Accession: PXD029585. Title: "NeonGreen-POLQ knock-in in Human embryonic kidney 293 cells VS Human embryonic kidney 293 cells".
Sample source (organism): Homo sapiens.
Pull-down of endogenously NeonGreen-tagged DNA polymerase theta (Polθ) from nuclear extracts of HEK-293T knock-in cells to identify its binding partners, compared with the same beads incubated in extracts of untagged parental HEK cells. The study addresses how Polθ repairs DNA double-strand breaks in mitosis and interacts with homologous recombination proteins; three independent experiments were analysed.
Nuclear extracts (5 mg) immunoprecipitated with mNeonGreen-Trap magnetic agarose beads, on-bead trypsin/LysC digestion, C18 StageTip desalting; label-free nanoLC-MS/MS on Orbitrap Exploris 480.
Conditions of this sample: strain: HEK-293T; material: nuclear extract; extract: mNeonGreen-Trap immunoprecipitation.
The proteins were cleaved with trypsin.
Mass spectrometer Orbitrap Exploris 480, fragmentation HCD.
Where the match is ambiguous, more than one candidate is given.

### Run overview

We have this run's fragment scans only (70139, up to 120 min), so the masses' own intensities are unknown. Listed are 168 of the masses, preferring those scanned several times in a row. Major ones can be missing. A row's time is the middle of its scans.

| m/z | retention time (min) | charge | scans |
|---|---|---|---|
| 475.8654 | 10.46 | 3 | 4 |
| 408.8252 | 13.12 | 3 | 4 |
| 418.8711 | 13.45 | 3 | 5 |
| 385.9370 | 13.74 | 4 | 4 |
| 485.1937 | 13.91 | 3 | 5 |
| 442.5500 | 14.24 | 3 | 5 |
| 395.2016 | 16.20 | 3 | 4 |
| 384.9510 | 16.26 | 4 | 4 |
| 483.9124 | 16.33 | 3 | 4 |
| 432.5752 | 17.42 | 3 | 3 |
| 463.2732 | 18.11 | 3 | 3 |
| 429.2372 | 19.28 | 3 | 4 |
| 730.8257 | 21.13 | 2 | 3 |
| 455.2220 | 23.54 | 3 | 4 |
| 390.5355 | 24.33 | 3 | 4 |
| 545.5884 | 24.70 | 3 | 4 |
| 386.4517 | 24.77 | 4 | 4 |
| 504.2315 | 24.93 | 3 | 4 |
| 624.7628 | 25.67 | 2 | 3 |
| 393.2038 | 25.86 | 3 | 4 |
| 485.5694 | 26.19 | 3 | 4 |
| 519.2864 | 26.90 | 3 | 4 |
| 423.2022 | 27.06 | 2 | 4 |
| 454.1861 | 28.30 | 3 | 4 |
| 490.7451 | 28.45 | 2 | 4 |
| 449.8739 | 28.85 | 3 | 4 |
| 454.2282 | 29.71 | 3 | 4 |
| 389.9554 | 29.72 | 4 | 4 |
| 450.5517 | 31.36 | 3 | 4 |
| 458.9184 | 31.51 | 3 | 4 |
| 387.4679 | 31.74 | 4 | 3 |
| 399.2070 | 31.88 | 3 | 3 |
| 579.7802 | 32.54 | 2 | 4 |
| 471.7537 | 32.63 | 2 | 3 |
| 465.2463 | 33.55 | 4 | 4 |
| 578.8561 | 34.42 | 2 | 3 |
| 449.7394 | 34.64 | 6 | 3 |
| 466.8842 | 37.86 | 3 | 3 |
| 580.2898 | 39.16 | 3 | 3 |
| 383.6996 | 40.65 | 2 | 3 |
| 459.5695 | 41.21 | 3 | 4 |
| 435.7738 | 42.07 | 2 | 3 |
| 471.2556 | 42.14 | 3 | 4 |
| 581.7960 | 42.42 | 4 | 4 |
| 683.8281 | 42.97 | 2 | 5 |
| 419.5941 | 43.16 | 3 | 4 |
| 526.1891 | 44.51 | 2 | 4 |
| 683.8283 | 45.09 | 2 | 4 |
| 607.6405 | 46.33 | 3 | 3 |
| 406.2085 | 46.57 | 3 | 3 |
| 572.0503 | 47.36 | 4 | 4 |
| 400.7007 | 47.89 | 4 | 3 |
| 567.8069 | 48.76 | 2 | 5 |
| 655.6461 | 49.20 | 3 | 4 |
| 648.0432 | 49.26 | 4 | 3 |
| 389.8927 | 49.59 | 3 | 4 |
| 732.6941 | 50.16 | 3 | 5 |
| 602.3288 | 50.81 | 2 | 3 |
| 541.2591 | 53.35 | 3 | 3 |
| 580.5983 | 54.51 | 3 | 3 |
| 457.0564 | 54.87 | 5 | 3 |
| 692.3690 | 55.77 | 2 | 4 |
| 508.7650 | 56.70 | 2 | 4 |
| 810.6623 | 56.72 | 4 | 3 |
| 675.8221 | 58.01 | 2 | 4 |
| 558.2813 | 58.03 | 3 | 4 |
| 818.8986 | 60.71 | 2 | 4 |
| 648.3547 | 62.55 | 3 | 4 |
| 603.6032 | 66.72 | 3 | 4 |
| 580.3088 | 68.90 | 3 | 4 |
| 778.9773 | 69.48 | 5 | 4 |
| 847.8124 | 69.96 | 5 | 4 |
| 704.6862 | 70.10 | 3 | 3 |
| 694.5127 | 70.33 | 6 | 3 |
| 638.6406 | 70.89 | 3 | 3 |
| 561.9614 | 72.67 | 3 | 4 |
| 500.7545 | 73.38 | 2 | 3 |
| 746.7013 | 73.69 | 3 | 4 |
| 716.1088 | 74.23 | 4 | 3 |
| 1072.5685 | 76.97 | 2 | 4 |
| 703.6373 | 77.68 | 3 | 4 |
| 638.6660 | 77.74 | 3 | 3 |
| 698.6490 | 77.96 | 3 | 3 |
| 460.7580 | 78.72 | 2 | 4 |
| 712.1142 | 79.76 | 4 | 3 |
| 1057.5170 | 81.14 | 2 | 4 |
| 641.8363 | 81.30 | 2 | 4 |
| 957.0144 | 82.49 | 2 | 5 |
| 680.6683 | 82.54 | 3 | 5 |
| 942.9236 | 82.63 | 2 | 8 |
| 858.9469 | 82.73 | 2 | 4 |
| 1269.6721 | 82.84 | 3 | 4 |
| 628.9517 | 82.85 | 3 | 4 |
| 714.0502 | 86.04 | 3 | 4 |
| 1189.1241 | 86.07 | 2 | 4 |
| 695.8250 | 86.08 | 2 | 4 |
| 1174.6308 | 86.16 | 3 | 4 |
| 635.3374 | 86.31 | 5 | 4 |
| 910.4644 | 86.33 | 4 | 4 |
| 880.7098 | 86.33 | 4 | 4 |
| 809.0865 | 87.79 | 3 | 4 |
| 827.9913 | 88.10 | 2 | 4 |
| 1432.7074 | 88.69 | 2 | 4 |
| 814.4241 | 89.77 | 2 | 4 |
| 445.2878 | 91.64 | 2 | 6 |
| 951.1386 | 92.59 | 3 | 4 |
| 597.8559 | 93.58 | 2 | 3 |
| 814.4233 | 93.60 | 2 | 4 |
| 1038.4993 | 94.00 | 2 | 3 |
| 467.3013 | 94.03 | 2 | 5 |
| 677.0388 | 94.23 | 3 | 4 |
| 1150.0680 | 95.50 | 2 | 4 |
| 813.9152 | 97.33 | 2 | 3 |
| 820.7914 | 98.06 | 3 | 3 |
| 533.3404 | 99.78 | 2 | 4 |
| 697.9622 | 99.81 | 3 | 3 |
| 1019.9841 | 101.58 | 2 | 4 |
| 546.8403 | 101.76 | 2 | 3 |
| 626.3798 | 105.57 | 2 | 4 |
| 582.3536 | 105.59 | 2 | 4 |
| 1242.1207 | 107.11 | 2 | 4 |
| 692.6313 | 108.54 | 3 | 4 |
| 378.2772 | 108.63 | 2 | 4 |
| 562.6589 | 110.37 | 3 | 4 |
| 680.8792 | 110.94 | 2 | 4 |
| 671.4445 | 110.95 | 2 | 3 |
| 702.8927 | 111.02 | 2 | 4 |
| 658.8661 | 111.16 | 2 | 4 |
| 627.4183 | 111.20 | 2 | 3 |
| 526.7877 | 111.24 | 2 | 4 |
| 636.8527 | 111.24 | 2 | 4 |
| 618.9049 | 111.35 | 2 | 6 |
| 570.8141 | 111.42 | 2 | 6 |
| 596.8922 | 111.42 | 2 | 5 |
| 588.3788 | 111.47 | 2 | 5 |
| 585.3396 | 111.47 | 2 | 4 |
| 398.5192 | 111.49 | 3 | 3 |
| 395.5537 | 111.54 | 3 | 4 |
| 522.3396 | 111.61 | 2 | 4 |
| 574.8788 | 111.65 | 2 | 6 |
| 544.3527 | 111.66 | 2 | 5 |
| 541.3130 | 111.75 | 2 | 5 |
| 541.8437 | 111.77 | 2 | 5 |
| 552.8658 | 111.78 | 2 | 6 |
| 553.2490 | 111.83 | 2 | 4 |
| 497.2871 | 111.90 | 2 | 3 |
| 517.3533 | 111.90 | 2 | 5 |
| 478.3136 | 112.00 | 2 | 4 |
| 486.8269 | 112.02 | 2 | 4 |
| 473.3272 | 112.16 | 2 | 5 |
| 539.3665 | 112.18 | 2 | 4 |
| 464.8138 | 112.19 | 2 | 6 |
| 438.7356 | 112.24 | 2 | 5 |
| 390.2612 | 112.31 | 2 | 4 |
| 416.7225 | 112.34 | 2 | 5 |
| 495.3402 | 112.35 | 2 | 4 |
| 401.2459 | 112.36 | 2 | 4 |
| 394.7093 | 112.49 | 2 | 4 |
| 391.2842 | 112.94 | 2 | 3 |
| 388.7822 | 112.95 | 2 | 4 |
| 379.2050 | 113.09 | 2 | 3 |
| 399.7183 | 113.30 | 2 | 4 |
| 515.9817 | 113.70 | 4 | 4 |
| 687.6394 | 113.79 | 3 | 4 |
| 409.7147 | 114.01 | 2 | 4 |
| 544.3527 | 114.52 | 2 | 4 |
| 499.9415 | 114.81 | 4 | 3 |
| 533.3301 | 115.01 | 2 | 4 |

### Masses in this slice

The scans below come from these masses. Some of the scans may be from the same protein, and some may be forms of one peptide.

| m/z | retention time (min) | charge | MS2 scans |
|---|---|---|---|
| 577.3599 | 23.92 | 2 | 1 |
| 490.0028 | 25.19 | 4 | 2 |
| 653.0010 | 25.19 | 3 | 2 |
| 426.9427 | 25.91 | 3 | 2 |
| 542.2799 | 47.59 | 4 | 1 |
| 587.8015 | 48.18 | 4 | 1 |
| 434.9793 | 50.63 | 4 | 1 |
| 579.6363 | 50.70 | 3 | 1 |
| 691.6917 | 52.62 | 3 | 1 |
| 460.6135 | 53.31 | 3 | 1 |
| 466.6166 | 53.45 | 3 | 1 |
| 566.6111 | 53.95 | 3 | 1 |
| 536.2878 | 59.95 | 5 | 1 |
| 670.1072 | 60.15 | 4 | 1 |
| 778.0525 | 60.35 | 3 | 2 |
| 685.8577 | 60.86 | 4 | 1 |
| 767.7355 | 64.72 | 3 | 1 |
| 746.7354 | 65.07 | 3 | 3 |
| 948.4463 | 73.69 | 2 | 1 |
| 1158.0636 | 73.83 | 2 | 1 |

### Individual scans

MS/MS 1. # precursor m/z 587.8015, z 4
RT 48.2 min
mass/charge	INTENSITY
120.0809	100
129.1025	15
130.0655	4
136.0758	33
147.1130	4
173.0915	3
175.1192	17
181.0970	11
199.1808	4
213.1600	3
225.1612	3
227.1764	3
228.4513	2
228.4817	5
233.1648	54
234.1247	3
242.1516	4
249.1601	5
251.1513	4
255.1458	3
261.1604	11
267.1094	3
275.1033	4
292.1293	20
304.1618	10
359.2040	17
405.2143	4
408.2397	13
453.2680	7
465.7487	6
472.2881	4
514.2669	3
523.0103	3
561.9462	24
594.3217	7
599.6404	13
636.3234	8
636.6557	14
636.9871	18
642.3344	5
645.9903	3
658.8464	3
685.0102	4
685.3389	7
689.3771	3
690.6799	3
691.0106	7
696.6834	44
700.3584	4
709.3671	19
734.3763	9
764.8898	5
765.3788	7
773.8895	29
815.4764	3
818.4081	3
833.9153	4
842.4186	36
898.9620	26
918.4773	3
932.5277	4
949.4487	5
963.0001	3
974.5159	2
Candidate: FLYQLHETEKEDLIREER
Conf.: firm, 99%
Fragment annotation:
y(1)	175.1192
y(2)	304.1618
y(6)	815.4764
y(6)^2+	408.2397
y(7)^2+	465.7487
y(9)^2+	594.3217
y(10)^2+	658.8464
y(11)^2+	709.3671
y(12)^2+	773.8895
y(13)^2+	842.4186
y(13)^3+	561.9462
y(14)^2+	898.9620
y(14)^3+	599.6404
y(15)^2+	963.0001
y(15)^3+	642.3344
y(16)^3+	696.6834
y(17)^3+	734.3763
b(2)	261.1604
y(11)-18^2+	700.3584
y(12)-18^2+	764.8898
y(12)-17^2+	765.3788
y(13)-17^2+	833.9153
b(10)-18^2+	636.3234
a(2)	233.1648
internal-LI-28	199.1808
internal-LI	227.1764
internal-QL	242.1516
internal-LH	251.1513
internal-HE	267.1094
internal-YQ	292.1293
internal-LYQ	405.2143
F immonium	120.0809
Y immonium	136.0758

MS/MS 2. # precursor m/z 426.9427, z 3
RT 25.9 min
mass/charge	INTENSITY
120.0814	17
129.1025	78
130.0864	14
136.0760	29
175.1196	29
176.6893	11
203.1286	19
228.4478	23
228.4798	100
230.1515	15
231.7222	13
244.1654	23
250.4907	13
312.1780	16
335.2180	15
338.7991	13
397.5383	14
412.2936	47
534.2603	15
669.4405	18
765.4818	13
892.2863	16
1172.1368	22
Candidate: KAVLPTPVTKPK
Conf.: good, 90%
Fragment annotation:
y(2)	244.1654
y(6)	669.4405
y(6)^2+	335.2180
b(4)	412.2936
y(1)-18	129.1025
y(1)-17	130.0864

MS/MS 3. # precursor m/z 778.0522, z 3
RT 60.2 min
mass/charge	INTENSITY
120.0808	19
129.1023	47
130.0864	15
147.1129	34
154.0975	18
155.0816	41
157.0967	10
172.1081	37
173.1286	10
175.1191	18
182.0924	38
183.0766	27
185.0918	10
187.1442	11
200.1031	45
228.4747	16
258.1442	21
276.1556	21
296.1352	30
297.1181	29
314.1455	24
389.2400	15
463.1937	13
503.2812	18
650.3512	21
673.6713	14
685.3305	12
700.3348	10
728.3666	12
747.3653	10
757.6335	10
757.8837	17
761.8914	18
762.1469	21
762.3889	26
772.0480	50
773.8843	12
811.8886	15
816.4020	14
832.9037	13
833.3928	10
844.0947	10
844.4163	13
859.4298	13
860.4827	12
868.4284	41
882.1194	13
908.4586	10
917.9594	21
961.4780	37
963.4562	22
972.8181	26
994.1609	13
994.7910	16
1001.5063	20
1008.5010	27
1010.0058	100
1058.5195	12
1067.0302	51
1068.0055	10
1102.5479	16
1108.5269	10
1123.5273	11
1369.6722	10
Candidate: QANPSVLERDVDTQEFNLEK
Conf.: firm, 99%
Fragment annotation:
y(1)	147.1129
y(2)	276.1556
y(3)	389.2400
y(4)	503.2812
y(5)	650.3512
y(8)	1008.5010
y(9)	1123.5273
y(12)^2+	747.3653
y(13)^2+	811.8886
y(14)^2+	868.4284
y(15)^2+	917.9594
y(16)^2+	961.4780
y(17)^2+	1010.0058
y(17)^3+	673.6713
y(18)^2+	1067.0302
y(19)^2+	1102.5479
b(2)	200.1031
b(3)	314.1455
y(1)-18	129.1023
y(1)-17	130.0864
y(2)-18	258.1442
y(14)-18^2+	859.4298
y(18)-17^2+	1058.5195
b(2)-18	182.0924
b(2)-17	183.0766
b(3)-18	296.1352
b(3)-17	297.1181
b(15)-18^2+	832.9037
b(15)-17^2+	833.3928
b(17)-18^2+	963.4562
a(2)	172.1081
precursor-18^3+	772.0480
internal-PS-28	157.0967
internal-PS	185.0918
F immonium	120.0808

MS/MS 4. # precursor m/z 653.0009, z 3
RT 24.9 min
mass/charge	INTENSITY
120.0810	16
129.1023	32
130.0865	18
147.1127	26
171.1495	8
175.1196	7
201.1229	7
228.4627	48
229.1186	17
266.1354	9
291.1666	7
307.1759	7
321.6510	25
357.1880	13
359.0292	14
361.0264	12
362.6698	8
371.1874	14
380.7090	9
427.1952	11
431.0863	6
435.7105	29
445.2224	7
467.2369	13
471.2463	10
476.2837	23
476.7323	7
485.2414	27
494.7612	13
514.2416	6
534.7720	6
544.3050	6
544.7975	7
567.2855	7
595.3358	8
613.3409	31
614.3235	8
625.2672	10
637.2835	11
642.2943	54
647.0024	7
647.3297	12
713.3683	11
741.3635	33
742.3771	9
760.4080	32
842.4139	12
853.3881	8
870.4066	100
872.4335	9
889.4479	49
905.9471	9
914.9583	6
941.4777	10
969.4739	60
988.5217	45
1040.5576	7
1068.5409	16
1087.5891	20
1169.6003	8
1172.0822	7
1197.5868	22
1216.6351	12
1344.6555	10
Candidate: NNREQVEVVEFHSNKK
Conf.: firm, 99%
Fragment annotation:
y(1)	147.1127
y(4)	476.2837
y(5)	613.3409
y(5)^2+	307.1759
y(6)	760.4080
y(6)^2+	380.7090
y(7)	889.4479
y(8)	988.5217
y(8)^2+	494.7612
y(9)	1087.5891
y(9)^2+	544.3050
y(10)	1216.6351
b(4)	514.2416
b(5)	642.2943
b(5)^2+	321.6510
b(6)	741.3635
b(6)^2+	371.1874
b(7)	870.4066
b(7)^2+	435.7105
b(8)	969.4739
b(8)^2+	485.2414
b(9)	1068.5409
b(9)^2+	534.7720
b(10)	1197.5868
b(11)	1344.6555
b(15)^2+	905.9471
y(1)-18	129.1023
y(1)-17	130.0865
y(5)-18	595.3358
y(7)-17	872.4335
y(12)-18^2+	713.3683
b(5)-17	625.2672
b(6)-17^2+	362.6698
b(7)-17	853.3881
b(7)-17^2+	427.1952
b(8)-17^2+	476.7323
a(7)	842.4139
a(8)	941.4777
precursor-18^3+	647.0024
precursor-17^3+	647.3297
internal-VE-28	201.1229
internal-VE	229.1186
internal-HSNK	467.2369
F immonium	120.0810

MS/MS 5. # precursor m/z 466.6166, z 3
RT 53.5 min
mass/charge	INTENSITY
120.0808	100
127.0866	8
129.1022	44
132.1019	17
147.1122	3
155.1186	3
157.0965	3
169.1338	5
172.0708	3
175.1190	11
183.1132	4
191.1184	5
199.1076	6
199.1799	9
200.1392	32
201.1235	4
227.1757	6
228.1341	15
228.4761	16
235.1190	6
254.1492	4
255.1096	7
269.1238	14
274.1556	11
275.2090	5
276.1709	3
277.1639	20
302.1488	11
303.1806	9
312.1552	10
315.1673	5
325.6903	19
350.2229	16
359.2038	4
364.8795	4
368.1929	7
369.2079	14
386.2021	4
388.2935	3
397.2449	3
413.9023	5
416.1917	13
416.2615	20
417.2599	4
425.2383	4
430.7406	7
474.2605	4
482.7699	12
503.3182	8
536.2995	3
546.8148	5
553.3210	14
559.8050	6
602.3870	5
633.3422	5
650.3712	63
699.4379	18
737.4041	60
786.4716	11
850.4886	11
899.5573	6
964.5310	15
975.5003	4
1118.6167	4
Candidate: NGTLILSPVDIKK
Conf.: good, 90%
Fragment annotation:
y(1)	147.1122
y(2)	275.2090
y(3)	388.2935
y(4)	503.3182
y(5)	602.3870
y(6)	699.4379
y(6)^2+	350.2229
y(7)	786.4716
y(8)	899.5573
b(2)	172.0708
b(4)	386.2021
y(1)-18	129.1022
b(3)-18	255.1096
b(4)-18	368.1929

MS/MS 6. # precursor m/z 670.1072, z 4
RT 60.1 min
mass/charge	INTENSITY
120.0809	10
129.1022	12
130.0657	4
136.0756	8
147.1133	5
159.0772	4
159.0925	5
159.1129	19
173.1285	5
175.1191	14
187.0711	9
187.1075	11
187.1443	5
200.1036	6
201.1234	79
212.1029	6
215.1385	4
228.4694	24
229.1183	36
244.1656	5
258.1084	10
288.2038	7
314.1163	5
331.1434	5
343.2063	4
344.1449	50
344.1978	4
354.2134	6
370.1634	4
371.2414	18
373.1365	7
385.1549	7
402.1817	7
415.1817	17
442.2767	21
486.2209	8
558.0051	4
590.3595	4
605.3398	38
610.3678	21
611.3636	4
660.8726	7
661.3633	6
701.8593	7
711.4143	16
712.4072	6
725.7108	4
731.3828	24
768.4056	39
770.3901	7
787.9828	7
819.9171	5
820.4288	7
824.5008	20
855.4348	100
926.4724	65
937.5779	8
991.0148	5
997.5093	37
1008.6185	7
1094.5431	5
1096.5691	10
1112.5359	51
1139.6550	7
Candidate: SVLSVPNKDVVHMQNDVERLEIR
Conf.: good, 90%
Fragment annotation:
y(1)	175.1191
y(2)	288.2038
y(11)^2+	701.8593
y(12)^2+	770.3901
y(13)^2+	819.9171
y(16)^2+	991.0148
y(18)^2+	1096.5691
y(18)^3+	731.3828
b(2)	187.1075
a(2)	159.1129

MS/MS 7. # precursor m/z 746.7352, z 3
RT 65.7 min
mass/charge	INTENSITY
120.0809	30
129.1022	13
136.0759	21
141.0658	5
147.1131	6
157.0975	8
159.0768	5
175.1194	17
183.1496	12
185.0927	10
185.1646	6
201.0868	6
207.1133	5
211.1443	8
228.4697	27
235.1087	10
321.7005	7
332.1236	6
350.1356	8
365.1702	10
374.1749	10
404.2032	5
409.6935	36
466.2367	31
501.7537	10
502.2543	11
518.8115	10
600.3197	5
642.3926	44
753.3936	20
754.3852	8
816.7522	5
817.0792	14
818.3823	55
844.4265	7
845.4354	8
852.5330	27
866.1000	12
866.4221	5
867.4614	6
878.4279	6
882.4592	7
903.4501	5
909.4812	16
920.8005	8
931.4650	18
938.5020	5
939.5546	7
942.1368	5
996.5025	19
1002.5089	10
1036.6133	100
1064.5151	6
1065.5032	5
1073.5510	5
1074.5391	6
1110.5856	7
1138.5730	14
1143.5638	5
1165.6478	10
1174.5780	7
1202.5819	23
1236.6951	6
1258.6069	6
Candidate: RDVM[Oxidation]ASAALAAEPSPLPGSLIR
Conf.: good, 90%
Fragment annotation:
y(1)	175.1194
y(6)	642.3926
y(6)^2+	321.7005
y(8)	852.5330
y(9)	939.5546
y(10)	1036.6133
y(10)^2+	518.8115
y(11)	1165.6478
y(12)	1236.6951
b(7)^2+	374.1749
b(8)	818.3823
b(8)^2+	409.6935
b(9)	931.4650
b(9)^2+	466.2367
b(10)	1002.5089
b(10)^2+	501.7537
b(11)	1073.5510
b(12)	1202.5819
b(7)-18^2+	365.1702
b(8)-64	754.3852
b(9)-64	867.4614
b(10)-64	938.5020
internal-AS-18	141.0658
internal-PS-28	157.0975
internal-AS	159.0768
internal-PL-28	183.1496
internal-PS	185.0927
internal-AE	201.0868
internal-PL	211.1443
b(10)^2+ iso1	502.2543

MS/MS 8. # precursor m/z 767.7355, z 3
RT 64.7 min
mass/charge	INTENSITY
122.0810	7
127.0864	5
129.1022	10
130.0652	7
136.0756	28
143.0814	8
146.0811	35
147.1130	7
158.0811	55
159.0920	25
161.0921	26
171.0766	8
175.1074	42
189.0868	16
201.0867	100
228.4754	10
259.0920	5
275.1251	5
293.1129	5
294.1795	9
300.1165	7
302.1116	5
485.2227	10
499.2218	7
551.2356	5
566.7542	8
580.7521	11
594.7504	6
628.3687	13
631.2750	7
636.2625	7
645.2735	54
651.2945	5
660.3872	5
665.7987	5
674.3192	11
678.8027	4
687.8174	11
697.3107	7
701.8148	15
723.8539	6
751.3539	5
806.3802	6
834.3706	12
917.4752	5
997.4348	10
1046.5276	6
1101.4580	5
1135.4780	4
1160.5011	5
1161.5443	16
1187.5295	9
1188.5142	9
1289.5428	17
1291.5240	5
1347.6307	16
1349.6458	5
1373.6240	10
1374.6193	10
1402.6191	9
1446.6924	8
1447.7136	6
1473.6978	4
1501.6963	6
Candidate: HCAPSGTPTGPEILAAAVPPSSLK
Conf.: tentative, 60%
Fragment annotation:
y(1)	147.1130
y(6)	628.3687
b(12)	1135.4780
y(1)-18	129.1022
b(7)-18	636.2625
b(9)-18	834.3706

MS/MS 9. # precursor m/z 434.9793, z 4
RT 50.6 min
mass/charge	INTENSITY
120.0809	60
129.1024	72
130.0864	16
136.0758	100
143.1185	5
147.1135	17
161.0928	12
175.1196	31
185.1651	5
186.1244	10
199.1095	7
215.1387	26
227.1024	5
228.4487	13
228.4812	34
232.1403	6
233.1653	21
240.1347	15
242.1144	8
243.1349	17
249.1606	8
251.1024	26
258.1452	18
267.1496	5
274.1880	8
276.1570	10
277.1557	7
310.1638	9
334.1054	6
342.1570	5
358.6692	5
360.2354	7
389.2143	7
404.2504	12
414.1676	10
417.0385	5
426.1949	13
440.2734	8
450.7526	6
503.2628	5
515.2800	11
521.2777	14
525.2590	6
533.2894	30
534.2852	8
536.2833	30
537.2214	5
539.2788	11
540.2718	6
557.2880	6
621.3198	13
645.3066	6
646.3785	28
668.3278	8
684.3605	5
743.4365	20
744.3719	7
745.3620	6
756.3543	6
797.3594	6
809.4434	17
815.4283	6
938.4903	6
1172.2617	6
Candidate: LEGKELEEYLEKEK
Conf.: firm, 99%
Fragment annotation:
y(1)	147.1135
y(2)	276.1570
y(3)	404.2504
y(4)	533.2894
y(4)^2+	267.1496
y(5)	646.3785
y(6)	809.4434
y(7)	938.4903
b(2)	243.1349
b(5)	557.2880
y(1)-18	129.1024
y(1)-17	130.0864
y(2)-18	258.1452
y(4)-18	515.2800
y(8)-18^2+	525.2590
b(5)-18	539.2788
b(5)-17	540.2718
a(2)	215.1387
Y immonium	136.0758

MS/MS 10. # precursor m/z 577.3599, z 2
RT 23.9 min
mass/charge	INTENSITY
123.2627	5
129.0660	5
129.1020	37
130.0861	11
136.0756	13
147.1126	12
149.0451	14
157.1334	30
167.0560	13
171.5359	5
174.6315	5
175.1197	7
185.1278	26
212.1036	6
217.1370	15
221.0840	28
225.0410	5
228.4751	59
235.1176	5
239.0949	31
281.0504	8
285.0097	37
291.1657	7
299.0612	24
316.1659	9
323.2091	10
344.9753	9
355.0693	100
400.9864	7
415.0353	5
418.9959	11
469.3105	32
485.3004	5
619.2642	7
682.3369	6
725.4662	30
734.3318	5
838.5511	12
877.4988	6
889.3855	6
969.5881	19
Candidate: AIMLGAKPPKK
Conf.: firm, 99%
Fragment annotation:
y(1)	147.1126
y(4)	469.3105
y(7)	725.4662
y(8)	838.5511
y(9)	969.5881
y(9)^2+	485.3004
b(2)	185.1278
b(3)	316.1659
y(1)-18	129.1020
y(1)-17	130.0861
a(2)	157.1334
internal-KPP	323.2091

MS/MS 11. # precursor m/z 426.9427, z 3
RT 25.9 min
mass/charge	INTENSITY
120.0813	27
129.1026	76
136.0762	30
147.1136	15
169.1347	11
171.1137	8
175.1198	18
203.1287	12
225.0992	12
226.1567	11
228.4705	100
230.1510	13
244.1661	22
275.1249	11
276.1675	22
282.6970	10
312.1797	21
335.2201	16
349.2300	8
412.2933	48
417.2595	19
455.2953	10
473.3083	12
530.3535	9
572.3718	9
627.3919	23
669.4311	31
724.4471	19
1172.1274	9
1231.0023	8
Same precursor as scan 2 and at about the same time. Shared peaks include scan 2's b(4), y(2), y(6) and y(6)^2+.
Candidate: KAVLPTPVTKPK
Conf.: firm, 99%
Fragment annotation:
y(1)	147.1136
y(2)	244.1661
y(4)	473.3083
y(5)	572.3718
y(6)	669.4311
y(6)^2+	335.2201
b(4)	412.2933
y(1)-18	129.1026
y(2)-18	226.1567
y(4)-18	455.2953

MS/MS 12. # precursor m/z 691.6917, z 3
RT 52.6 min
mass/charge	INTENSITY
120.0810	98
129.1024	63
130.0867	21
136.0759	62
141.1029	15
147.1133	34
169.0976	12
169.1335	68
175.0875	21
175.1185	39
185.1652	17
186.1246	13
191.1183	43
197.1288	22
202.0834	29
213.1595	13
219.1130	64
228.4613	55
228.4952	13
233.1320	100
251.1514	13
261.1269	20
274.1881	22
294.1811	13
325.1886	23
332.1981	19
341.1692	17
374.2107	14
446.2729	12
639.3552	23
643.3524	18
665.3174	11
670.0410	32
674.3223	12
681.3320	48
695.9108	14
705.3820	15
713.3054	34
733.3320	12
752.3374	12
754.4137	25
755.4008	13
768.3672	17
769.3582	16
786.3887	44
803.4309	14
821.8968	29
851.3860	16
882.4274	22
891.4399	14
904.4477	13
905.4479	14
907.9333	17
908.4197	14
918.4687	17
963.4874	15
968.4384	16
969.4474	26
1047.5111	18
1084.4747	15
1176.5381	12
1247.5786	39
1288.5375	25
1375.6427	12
Candidate: FALVAPVQAEEDSGNVNGKK
Conf.: firm, 99%
Fragment annotation:
y(1)	147.1133
y(4)	446.2729
y(8)	803.4309
y(9)	918.4687
y(10)	1047.5111
y(11)	1176.5381
y(12)	1247.5786
y(13)	1375.6427
y(15)^2+	786.3887
y(16)^2+	821.8968
y(19)^2+	963.4874
b(2)	219.1130
b(3)	332.1981
y(1)-18	129.1024
y(1)-17	130.0867
a(2)	191.1183
internal-PVQ	325.1886
F immonium	120.0810

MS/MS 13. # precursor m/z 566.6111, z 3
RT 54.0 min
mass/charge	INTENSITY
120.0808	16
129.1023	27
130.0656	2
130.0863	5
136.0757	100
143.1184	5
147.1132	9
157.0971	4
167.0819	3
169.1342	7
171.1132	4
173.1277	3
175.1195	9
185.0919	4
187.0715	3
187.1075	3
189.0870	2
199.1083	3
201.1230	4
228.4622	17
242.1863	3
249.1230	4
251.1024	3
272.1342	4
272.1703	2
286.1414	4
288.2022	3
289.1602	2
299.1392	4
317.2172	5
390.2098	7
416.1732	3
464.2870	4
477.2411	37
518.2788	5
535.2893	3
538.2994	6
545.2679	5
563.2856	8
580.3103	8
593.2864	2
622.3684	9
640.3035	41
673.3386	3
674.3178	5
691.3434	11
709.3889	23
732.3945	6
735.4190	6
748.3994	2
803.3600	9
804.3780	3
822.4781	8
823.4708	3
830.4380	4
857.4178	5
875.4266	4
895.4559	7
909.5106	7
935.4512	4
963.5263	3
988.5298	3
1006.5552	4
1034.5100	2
Candidate: LKEFVDYYYSTNR
Conf.: firm, 99%
Fragment annotation:
y(1)	175.1195
y(2)	289.1602
y(3)	390.2098
y(4)	477.2411
y(5)	640.3035
y(6)	803.3600
b(2)	242.1863
b(6)	732.3945
b(7)	895.4559
y(2)-17	272.1342
internal-ST	189.0870
internal-YS	251.1024
F immonium	120.0808
Y immonium	136.0757

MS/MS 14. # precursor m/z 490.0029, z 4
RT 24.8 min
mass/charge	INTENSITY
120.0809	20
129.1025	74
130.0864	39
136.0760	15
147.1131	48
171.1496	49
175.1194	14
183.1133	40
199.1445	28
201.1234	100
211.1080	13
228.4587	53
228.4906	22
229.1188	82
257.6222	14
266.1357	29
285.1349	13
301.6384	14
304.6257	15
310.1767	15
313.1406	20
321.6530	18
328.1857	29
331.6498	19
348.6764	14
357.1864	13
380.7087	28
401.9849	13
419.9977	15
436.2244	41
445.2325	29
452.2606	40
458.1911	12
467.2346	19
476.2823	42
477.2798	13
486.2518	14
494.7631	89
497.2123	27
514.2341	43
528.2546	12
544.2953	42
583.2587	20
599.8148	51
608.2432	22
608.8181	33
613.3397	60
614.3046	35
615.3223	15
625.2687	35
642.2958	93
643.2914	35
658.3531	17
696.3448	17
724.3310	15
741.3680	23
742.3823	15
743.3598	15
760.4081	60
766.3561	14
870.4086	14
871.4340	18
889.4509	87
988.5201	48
Same neutral mass as scan 4, at another charge and at about the same time. Recurring here: that scan's y(4), y(5), y(6), y(6)^2+, y(7), y(8), y(8)^2+ and y(9)^2+.
Candidate: NNREQVEVVEFHSNKK
Conf.: firm, 99%
Fragment annotation:
y(1)	147.1131
y(4)	476.2823
y(5)	613.3397
y(6)	760.4081
y(6)^2+	380.7087
y(7)	889.4509
y(7)^2+	445.2325
y(8)	988.5201
y(8)^2+	494.7631
y(9)^2+	544.2953
y(10)^2+	608.8181
y(11)^2+	658.3531
b(4)	514.2341
b(4)^2+	257.6222
b(5)	642.2958
b(5)^2+	321.6530
b(6)	741.3680
b(7)	870.4086
y(1)-18	129.1025
y(1)-17	130.0864
y(7)-18	871.4340
y(7)-18^2+	436.2244
y(8)-17^2+	486.2518
y(10)-18^2+	599.8148
b(4)-17	497.2123
b(5)-17	625.2687
b(5)-17^2+	313.1406
b(6)-17	724.3310
a(5)	614.3046
internal-VV-28	171.1496
internal-VV	199.1445
internal-VE-28	201.1234
internal-VE-18	211.1080
internal-VE	229.1188
internal-FH	285.1349
internal-VEV-18	310.1767
internal-VEV	328.1857
internal-HSNK	467.2346
internal-NREQ	528.2546
F immonium	120.0809

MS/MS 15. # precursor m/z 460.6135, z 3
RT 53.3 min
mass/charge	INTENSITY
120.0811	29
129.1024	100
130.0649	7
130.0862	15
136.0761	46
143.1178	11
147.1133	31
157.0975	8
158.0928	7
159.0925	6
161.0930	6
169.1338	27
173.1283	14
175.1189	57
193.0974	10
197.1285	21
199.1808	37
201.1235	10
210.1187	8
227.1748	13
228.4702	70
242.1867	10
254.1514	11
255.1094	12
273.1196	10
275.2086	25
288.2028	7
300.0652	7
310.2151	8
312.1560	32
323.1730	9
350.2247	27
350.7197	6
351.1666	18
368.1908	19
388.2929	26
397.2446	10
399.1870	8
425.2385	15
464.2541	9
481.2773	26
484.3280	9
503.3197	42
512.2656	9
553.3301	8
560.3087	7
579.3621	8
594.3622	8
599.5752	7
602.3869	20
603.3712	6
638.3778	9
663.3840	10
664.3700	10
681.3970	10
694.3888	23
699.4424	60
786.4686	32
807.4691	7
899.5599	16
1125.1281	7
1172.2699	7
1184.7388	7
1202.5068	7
Against scan 5, this peptide measures about 18.01 Da lighter. Shared peaks include scan 5's y(2), y(3), y(4), y(5), y(6), y(6)^2+, y(7) and y(8). Shifted by that mass: scan 5's b(4) to 368.1908.
Candidate: NGT[Dehydrated]LILSPVDIKK
Conf.: tentative, 55%
Fragment annotation:
y(1)	147.1133
y(2)	275.2086
y(3)	388.2929
y(4)	503.3197
y(5)	602.3869
y(6)	699.4424
y(6)^2+	350.2247
y(7)	786.4686
y(8)	899.5599
b(3)	255.1094
b(4)	368.1908
b(5)	481.2773
b(6)	594.3622
b(7)	681.3970
y(1)-18	129.1024
y(1)-17	130.0862
b(4)-17	351.1666
b(5)-17	464.2541
b(7)-18	663.3840
b(7)-17	664.3700
internal-GT[Dehydrated]L	254.1514
internal-T[Dehydrated]LI	310.2151
internal-PVD	312.1560
internal-LSPV	397.2446
internal-SPVD	399.1870
internal-PVDI	425.2385

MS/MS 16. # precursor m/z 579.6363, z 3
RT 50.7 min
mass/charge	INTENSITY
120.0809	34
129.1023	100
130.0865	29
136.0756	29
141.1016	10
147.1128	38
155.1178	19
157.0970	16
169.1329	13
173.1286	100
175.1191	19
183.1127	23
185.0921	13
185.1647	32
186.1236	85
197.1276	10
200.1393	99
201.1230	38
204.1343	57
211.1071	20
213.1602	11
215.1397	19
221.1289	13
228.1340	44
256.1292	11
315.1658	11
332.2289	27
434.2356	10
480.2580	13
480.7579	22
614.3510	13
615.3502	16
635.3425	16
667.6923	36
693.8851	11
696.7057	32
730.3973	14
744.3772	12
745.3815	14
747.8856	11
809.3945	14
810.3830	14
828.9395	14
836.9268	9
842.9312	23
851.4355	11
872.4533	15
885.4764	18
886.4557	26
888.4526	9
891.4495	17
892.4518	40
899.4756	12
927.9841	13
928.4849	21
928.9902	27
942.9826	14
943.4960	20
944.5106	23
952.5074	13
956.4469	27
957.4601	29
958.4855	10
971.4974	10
Candidate: LEGKELEEYLEKEK
Conf.: tentative, 60%
Fragment annotation:
y(1)	147.1128
y(12)^2+	747.8856
y(1)-18	129.1023
y(1)-17	130.0865
a(2)	215.1397
Y immonium	136.0756

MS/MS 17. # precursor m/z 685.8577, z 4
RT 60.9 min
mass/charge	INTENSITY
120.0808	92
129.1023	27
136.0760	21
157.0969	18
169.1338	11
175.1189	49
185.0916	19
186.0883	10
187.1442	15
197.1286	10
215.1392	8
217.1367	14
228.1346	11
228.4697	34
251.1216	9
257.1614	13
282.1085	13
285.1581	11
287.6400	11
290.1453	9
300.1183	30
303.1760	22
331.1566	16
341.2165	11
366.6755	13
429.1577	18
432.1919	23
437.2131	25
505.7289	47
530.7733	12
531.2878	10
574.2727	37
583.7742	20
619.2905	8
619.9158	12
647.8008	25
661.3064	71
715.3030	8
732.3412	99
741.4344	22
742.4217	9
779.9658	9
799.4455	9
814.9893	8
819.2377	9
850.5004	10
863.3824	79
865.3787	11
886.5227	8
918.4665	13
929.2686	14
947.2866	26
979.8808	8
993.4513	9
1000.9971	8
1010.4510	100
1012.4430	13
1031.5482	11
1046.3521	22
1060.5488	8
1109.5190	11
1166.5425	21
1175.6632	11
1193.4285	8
Candidate: MLRSPTLYGISHDDLKGDPLLDQR
Conf.: tentative, 60%
Fragment annotation:
y(1)	175.1189
y(2)	303.1760
y(4)	531.2878
y(6)	741.4344
b(7)	799.4455
a(2)	217.1367
Y immonium	136.0760

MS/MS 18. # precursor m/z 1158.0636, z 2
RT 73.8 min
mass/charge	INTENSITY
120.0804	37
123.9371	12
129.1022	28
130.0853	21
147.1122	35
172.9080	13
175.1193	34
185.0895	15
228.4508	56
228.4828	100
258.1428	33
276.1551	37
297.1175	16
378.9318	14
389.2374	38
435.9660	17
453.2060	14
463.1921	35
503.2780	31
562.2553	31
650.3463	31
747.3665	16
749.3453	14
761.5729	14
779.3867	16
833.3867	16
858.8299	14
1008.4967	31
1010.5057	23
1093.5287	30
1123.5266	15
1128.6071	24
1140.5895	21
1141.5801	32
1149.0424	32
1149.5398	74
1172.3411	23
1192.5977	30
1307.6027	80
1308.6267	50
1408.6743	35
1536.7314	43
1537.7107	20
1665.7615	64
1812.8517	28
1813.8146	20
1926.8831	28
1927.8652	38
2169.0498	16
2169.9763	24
Compared with scan 3, this peptide measures about 17.02 Da lighter. Shared peaks include that scan's y(1), y(2), y(3), y(4), y(5), y(8), y(9) and y(12)^2+. Moved by the same mass: that scan's b(3) to 297.1175.
Candidate: [Gln->pyro-Glu]-QANPSVLERDVDTQEFNLEK
Conf.: firm, 99%
Fragment annotation:
y(1)	147.1122
y(2)	276.1551
y(3)	389.2374
y(4)	503.2780
y(5)	650.3463
y(6)	779.3867
y(8)	1008.4967
y(9)	1123.5266
y(12)^2+	747.3665
b(3)	297.1175
b(10)	1093.5287
b(11)	1192.5977
b(12)	1307.6027
b(13)	1408.6743
b(14)	1536.7314
b(15)	1665.7615
b(15)^2+	833.3867
b(16)	1812.8517
b(17)	1926.8831
b(19)	2169.0498
y(1)-18	129.1022
y(1)-17	130.0853
y(2)-18	258.1428
b(5)-18	463.1921
b(6)-18	562.2553
precursor-18^2+	1149.0424
precursor-17^2+	1149.5398
F immonium	120.0804

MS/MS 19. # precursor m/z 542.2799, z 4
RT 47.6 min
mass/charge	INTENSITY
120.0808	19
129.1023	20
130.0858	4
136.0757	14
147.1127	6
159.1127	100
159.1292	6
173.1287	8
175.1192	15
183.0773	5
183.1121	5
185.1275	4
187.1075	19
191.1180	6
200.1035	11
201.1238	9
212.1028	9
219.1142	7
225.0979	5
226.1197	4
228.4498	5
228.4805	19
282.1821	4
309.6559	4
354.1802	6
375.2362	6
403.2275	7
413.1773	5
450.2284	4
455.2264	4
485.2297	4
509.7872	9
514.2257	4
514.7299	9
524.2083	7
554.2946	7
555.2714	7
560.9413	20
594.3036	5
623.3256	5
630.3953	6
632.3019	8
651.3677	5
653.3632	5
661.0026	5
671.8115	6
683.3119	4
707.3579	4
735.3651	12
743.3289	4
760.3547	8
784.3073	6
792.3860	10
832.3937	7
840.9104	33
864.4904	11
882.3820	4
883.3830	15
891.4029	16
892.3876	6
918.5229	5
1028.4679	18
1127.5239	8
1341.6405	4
Compared with scan 6, the neutral mass is about 511.31 Da lighter. The peaks in common include scan 6's b(2) and y(1). Shifted by that mass, divided by the ion's charge: that scan's y(12)^2+ to 514.7299 (y(8)^2+ here), y(16)^2+ to 735.3651 (y(12)^2+ here), y(18)^2+ to 840.9104 (y(14)^2+ here), y(18)^3+ to 560.9413 (y(14)^3+ here).
Candidate: SVLSVPNKDVVHMQNDVER
Conf.: firm, 99%
Fragment annotation:
y(1)	175.1192
y(3)	403.2275
y(5)	632.3019
y(6)	760.3547
y(7)	891.4029
y(8)	1028.4679
y(8)^2+	514.7299
y(9)	1127.5239
y(11)	1341.6405
y(12)^2+	735.3651
y(13)^2+	792.3860
y(14)^2+	840.9104
y(14)^3+	560.9413
b(2)	187.1075
y(6)-17	743.3289
y(9)-18^2+	555.2714
y(14)-17^2+	832.3937
b(3)-18	282.1821
a(2)	159.1127
internal-LS-28	173.1287
internal-LS-18	183.1121
internal-LS	201.1238
internal-PN	212.1028
internal-PNKD	455.2264
internal-PNKDV	554.2946
internal-PNKDVV	653.3632

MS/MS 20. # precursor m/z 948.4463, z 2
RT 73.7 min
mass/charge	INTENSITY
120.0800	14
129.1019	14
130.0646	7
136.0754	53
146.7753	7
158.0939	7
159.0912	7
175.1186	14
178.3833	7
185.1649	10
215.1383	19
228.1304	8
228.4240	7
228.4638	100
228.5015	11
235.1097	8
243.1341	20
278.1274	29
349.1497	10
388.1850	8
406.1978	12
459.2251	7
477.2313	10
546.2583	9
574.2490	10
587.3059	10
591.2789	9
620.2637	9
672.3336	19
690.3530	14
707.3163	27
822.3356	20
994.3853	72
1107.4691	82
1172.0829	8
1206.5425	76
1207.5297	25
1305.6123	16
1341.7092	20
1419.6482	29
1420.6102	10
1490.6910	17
Candidate: ELYANVVLGDDSLNDCR
Conf.: firm, 99%
Fragment annotation:
y(1)	175.1186
y(2)	278.1274
y(6)	707.3163
y(7)	822.3356
y(9)	994.3853
y(10)	1107.4691
y(11)	1206.5425
y(12)	1305.6123
y(13)	1419.6482
y(14)	1490.6910
b(2)	243.1341
b(3)	406.1978
b(4)	477.2313
b(5)	591.2789
b(6)	690.3530
y(1)-17	158.0939
b(3)-18	388.1850
b(4)-18	459.2251
b(5)-17	574.2490
b(6)-18	672.3336
a(2)	215.1383
internal-YA	235.1097
internal-YAN	349.1497
Y immonium	136.0754

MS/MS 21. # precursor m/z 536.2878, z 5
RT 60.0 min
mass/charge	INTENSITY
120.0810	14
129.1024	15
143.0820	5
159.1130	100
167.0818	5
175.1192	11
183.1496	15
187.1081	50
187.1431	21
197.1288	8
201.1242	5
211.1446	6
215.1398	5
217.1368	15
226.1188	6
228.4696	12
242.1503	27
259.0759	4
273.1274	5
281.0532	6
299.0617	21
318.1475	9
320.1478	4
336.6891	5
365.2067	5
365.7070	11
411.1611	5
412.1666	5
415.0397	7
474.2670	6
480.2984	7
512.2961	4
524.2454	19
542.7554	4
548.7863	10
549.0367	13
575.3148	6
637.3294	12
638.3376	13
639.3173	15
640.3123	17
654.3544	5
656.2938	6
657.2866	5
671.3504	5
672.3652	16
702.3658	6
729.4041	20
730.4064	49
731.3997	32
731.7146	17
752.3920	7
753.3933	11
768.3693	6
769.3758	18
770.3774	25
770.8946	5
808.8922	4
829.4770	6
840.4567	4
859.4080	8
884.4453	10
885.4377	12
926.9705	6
Same neutral mass as scan 6, in a different charge state and at about the same time. The peaks in common include that scan's b(2), y(1) and y(12)^2+.
Candidate: SVLSVPNKDVVHMQNDVERLEIR
Conf.: tentative, 60%
Fragment annotation:
y(1)	175.1192
y(12)^2+	770.3774
y(15)^2+	926.9705
b(2)	187.1081
a(2)	159.1130

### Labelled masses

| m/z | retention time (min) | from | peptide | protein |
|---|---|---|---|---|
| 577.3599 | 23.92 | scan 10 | AIMLGAKPPKK | FSAF1 |
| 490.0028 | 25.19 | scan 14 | NNREQVEVVEFHSNKK | FSAF1 |
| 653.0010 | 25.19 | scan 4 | NNREQVEVVEFHSNKK | FSAF1 |
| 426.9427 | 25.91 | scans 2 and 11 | KAVLPTPVTKPK | PHF2 |
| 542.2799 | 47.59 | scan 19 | SVLSVPNKDVVHMQNDVER | PHF2 |
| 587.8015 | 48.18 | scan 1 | FLYQLHETEKEDLIREER | SNRNP200 |
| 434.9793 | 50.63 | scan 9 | LEGKELEEYLEKEK | CPSF2 |
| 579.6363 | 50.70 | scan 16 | LEGKELEEYLEKEK (uncertain) | CPSF2, if the peptide is right |
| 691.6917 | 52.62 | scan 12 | FALVAPVQAEEDSGNVNGKK | NSD2 |
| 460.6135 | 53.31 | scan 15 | NGT[Dehydrated]LILSPVDIKK (uncertain) | FSAF1, if the peptide is right |
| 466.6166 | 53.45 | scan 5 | NGTLILSPVDIKK | FSAF1 |
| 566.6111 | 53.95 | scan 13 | LKEFVDYYYSTNR | PHF2 |
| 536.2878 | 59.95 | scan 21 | SVLSVPNKDVVHMQNDVERLEIR (uncertain) | PHF2, if the peptide is right |
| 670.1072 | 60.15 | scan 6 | SVLSVPNKDVVHMQNDVERLEIR | PHF2 |
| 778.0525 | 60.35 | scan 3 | QANPSVLERDVDTQEFNLEK | FSAF1 |
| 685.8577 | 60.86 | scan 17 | MLRSPTLYGISHDDLKGDPLLDQR (uncertain) | SNRNP200, if the peptide is right |
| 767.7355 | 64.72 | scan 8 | HCAPSGTPTGPEILAAAVPPSSLK (uncertain) | FSAF1, if the peptide is right |
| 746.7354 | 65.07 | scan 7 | RDVM[Oxidation]ASAALAAEPSPLPGSLIR | FSAF1 |
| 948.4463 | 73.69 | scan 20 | ELYANVVLGDDSLNDCR | UHRF1 |
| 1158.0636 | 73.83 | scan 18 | [Gln->pyro-Glu]-QANPSVLERDVDTQEFNLEK | FSAF1 |

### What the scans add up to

- Scans 2, 6, 11, 13 and 19: 4 peptides of Lysine-specific demethylase PHF2 (PHF2, O75151). These scans cover residues 174-186, 570-592 and 711-722 of its 1096 residues. Scan 21 may belong here too.
- Scans 3, 4, 5, 7, 10, 14 and 18: 5 peptides of 40S small subunit processome assembly factor 1 (FSAF1, Q8NDD1). These scans cover residues 60-81, 123-138, 151-170, 196-206 and 273-285 of its 293 residues. Scans 8 and 15 may belong here too.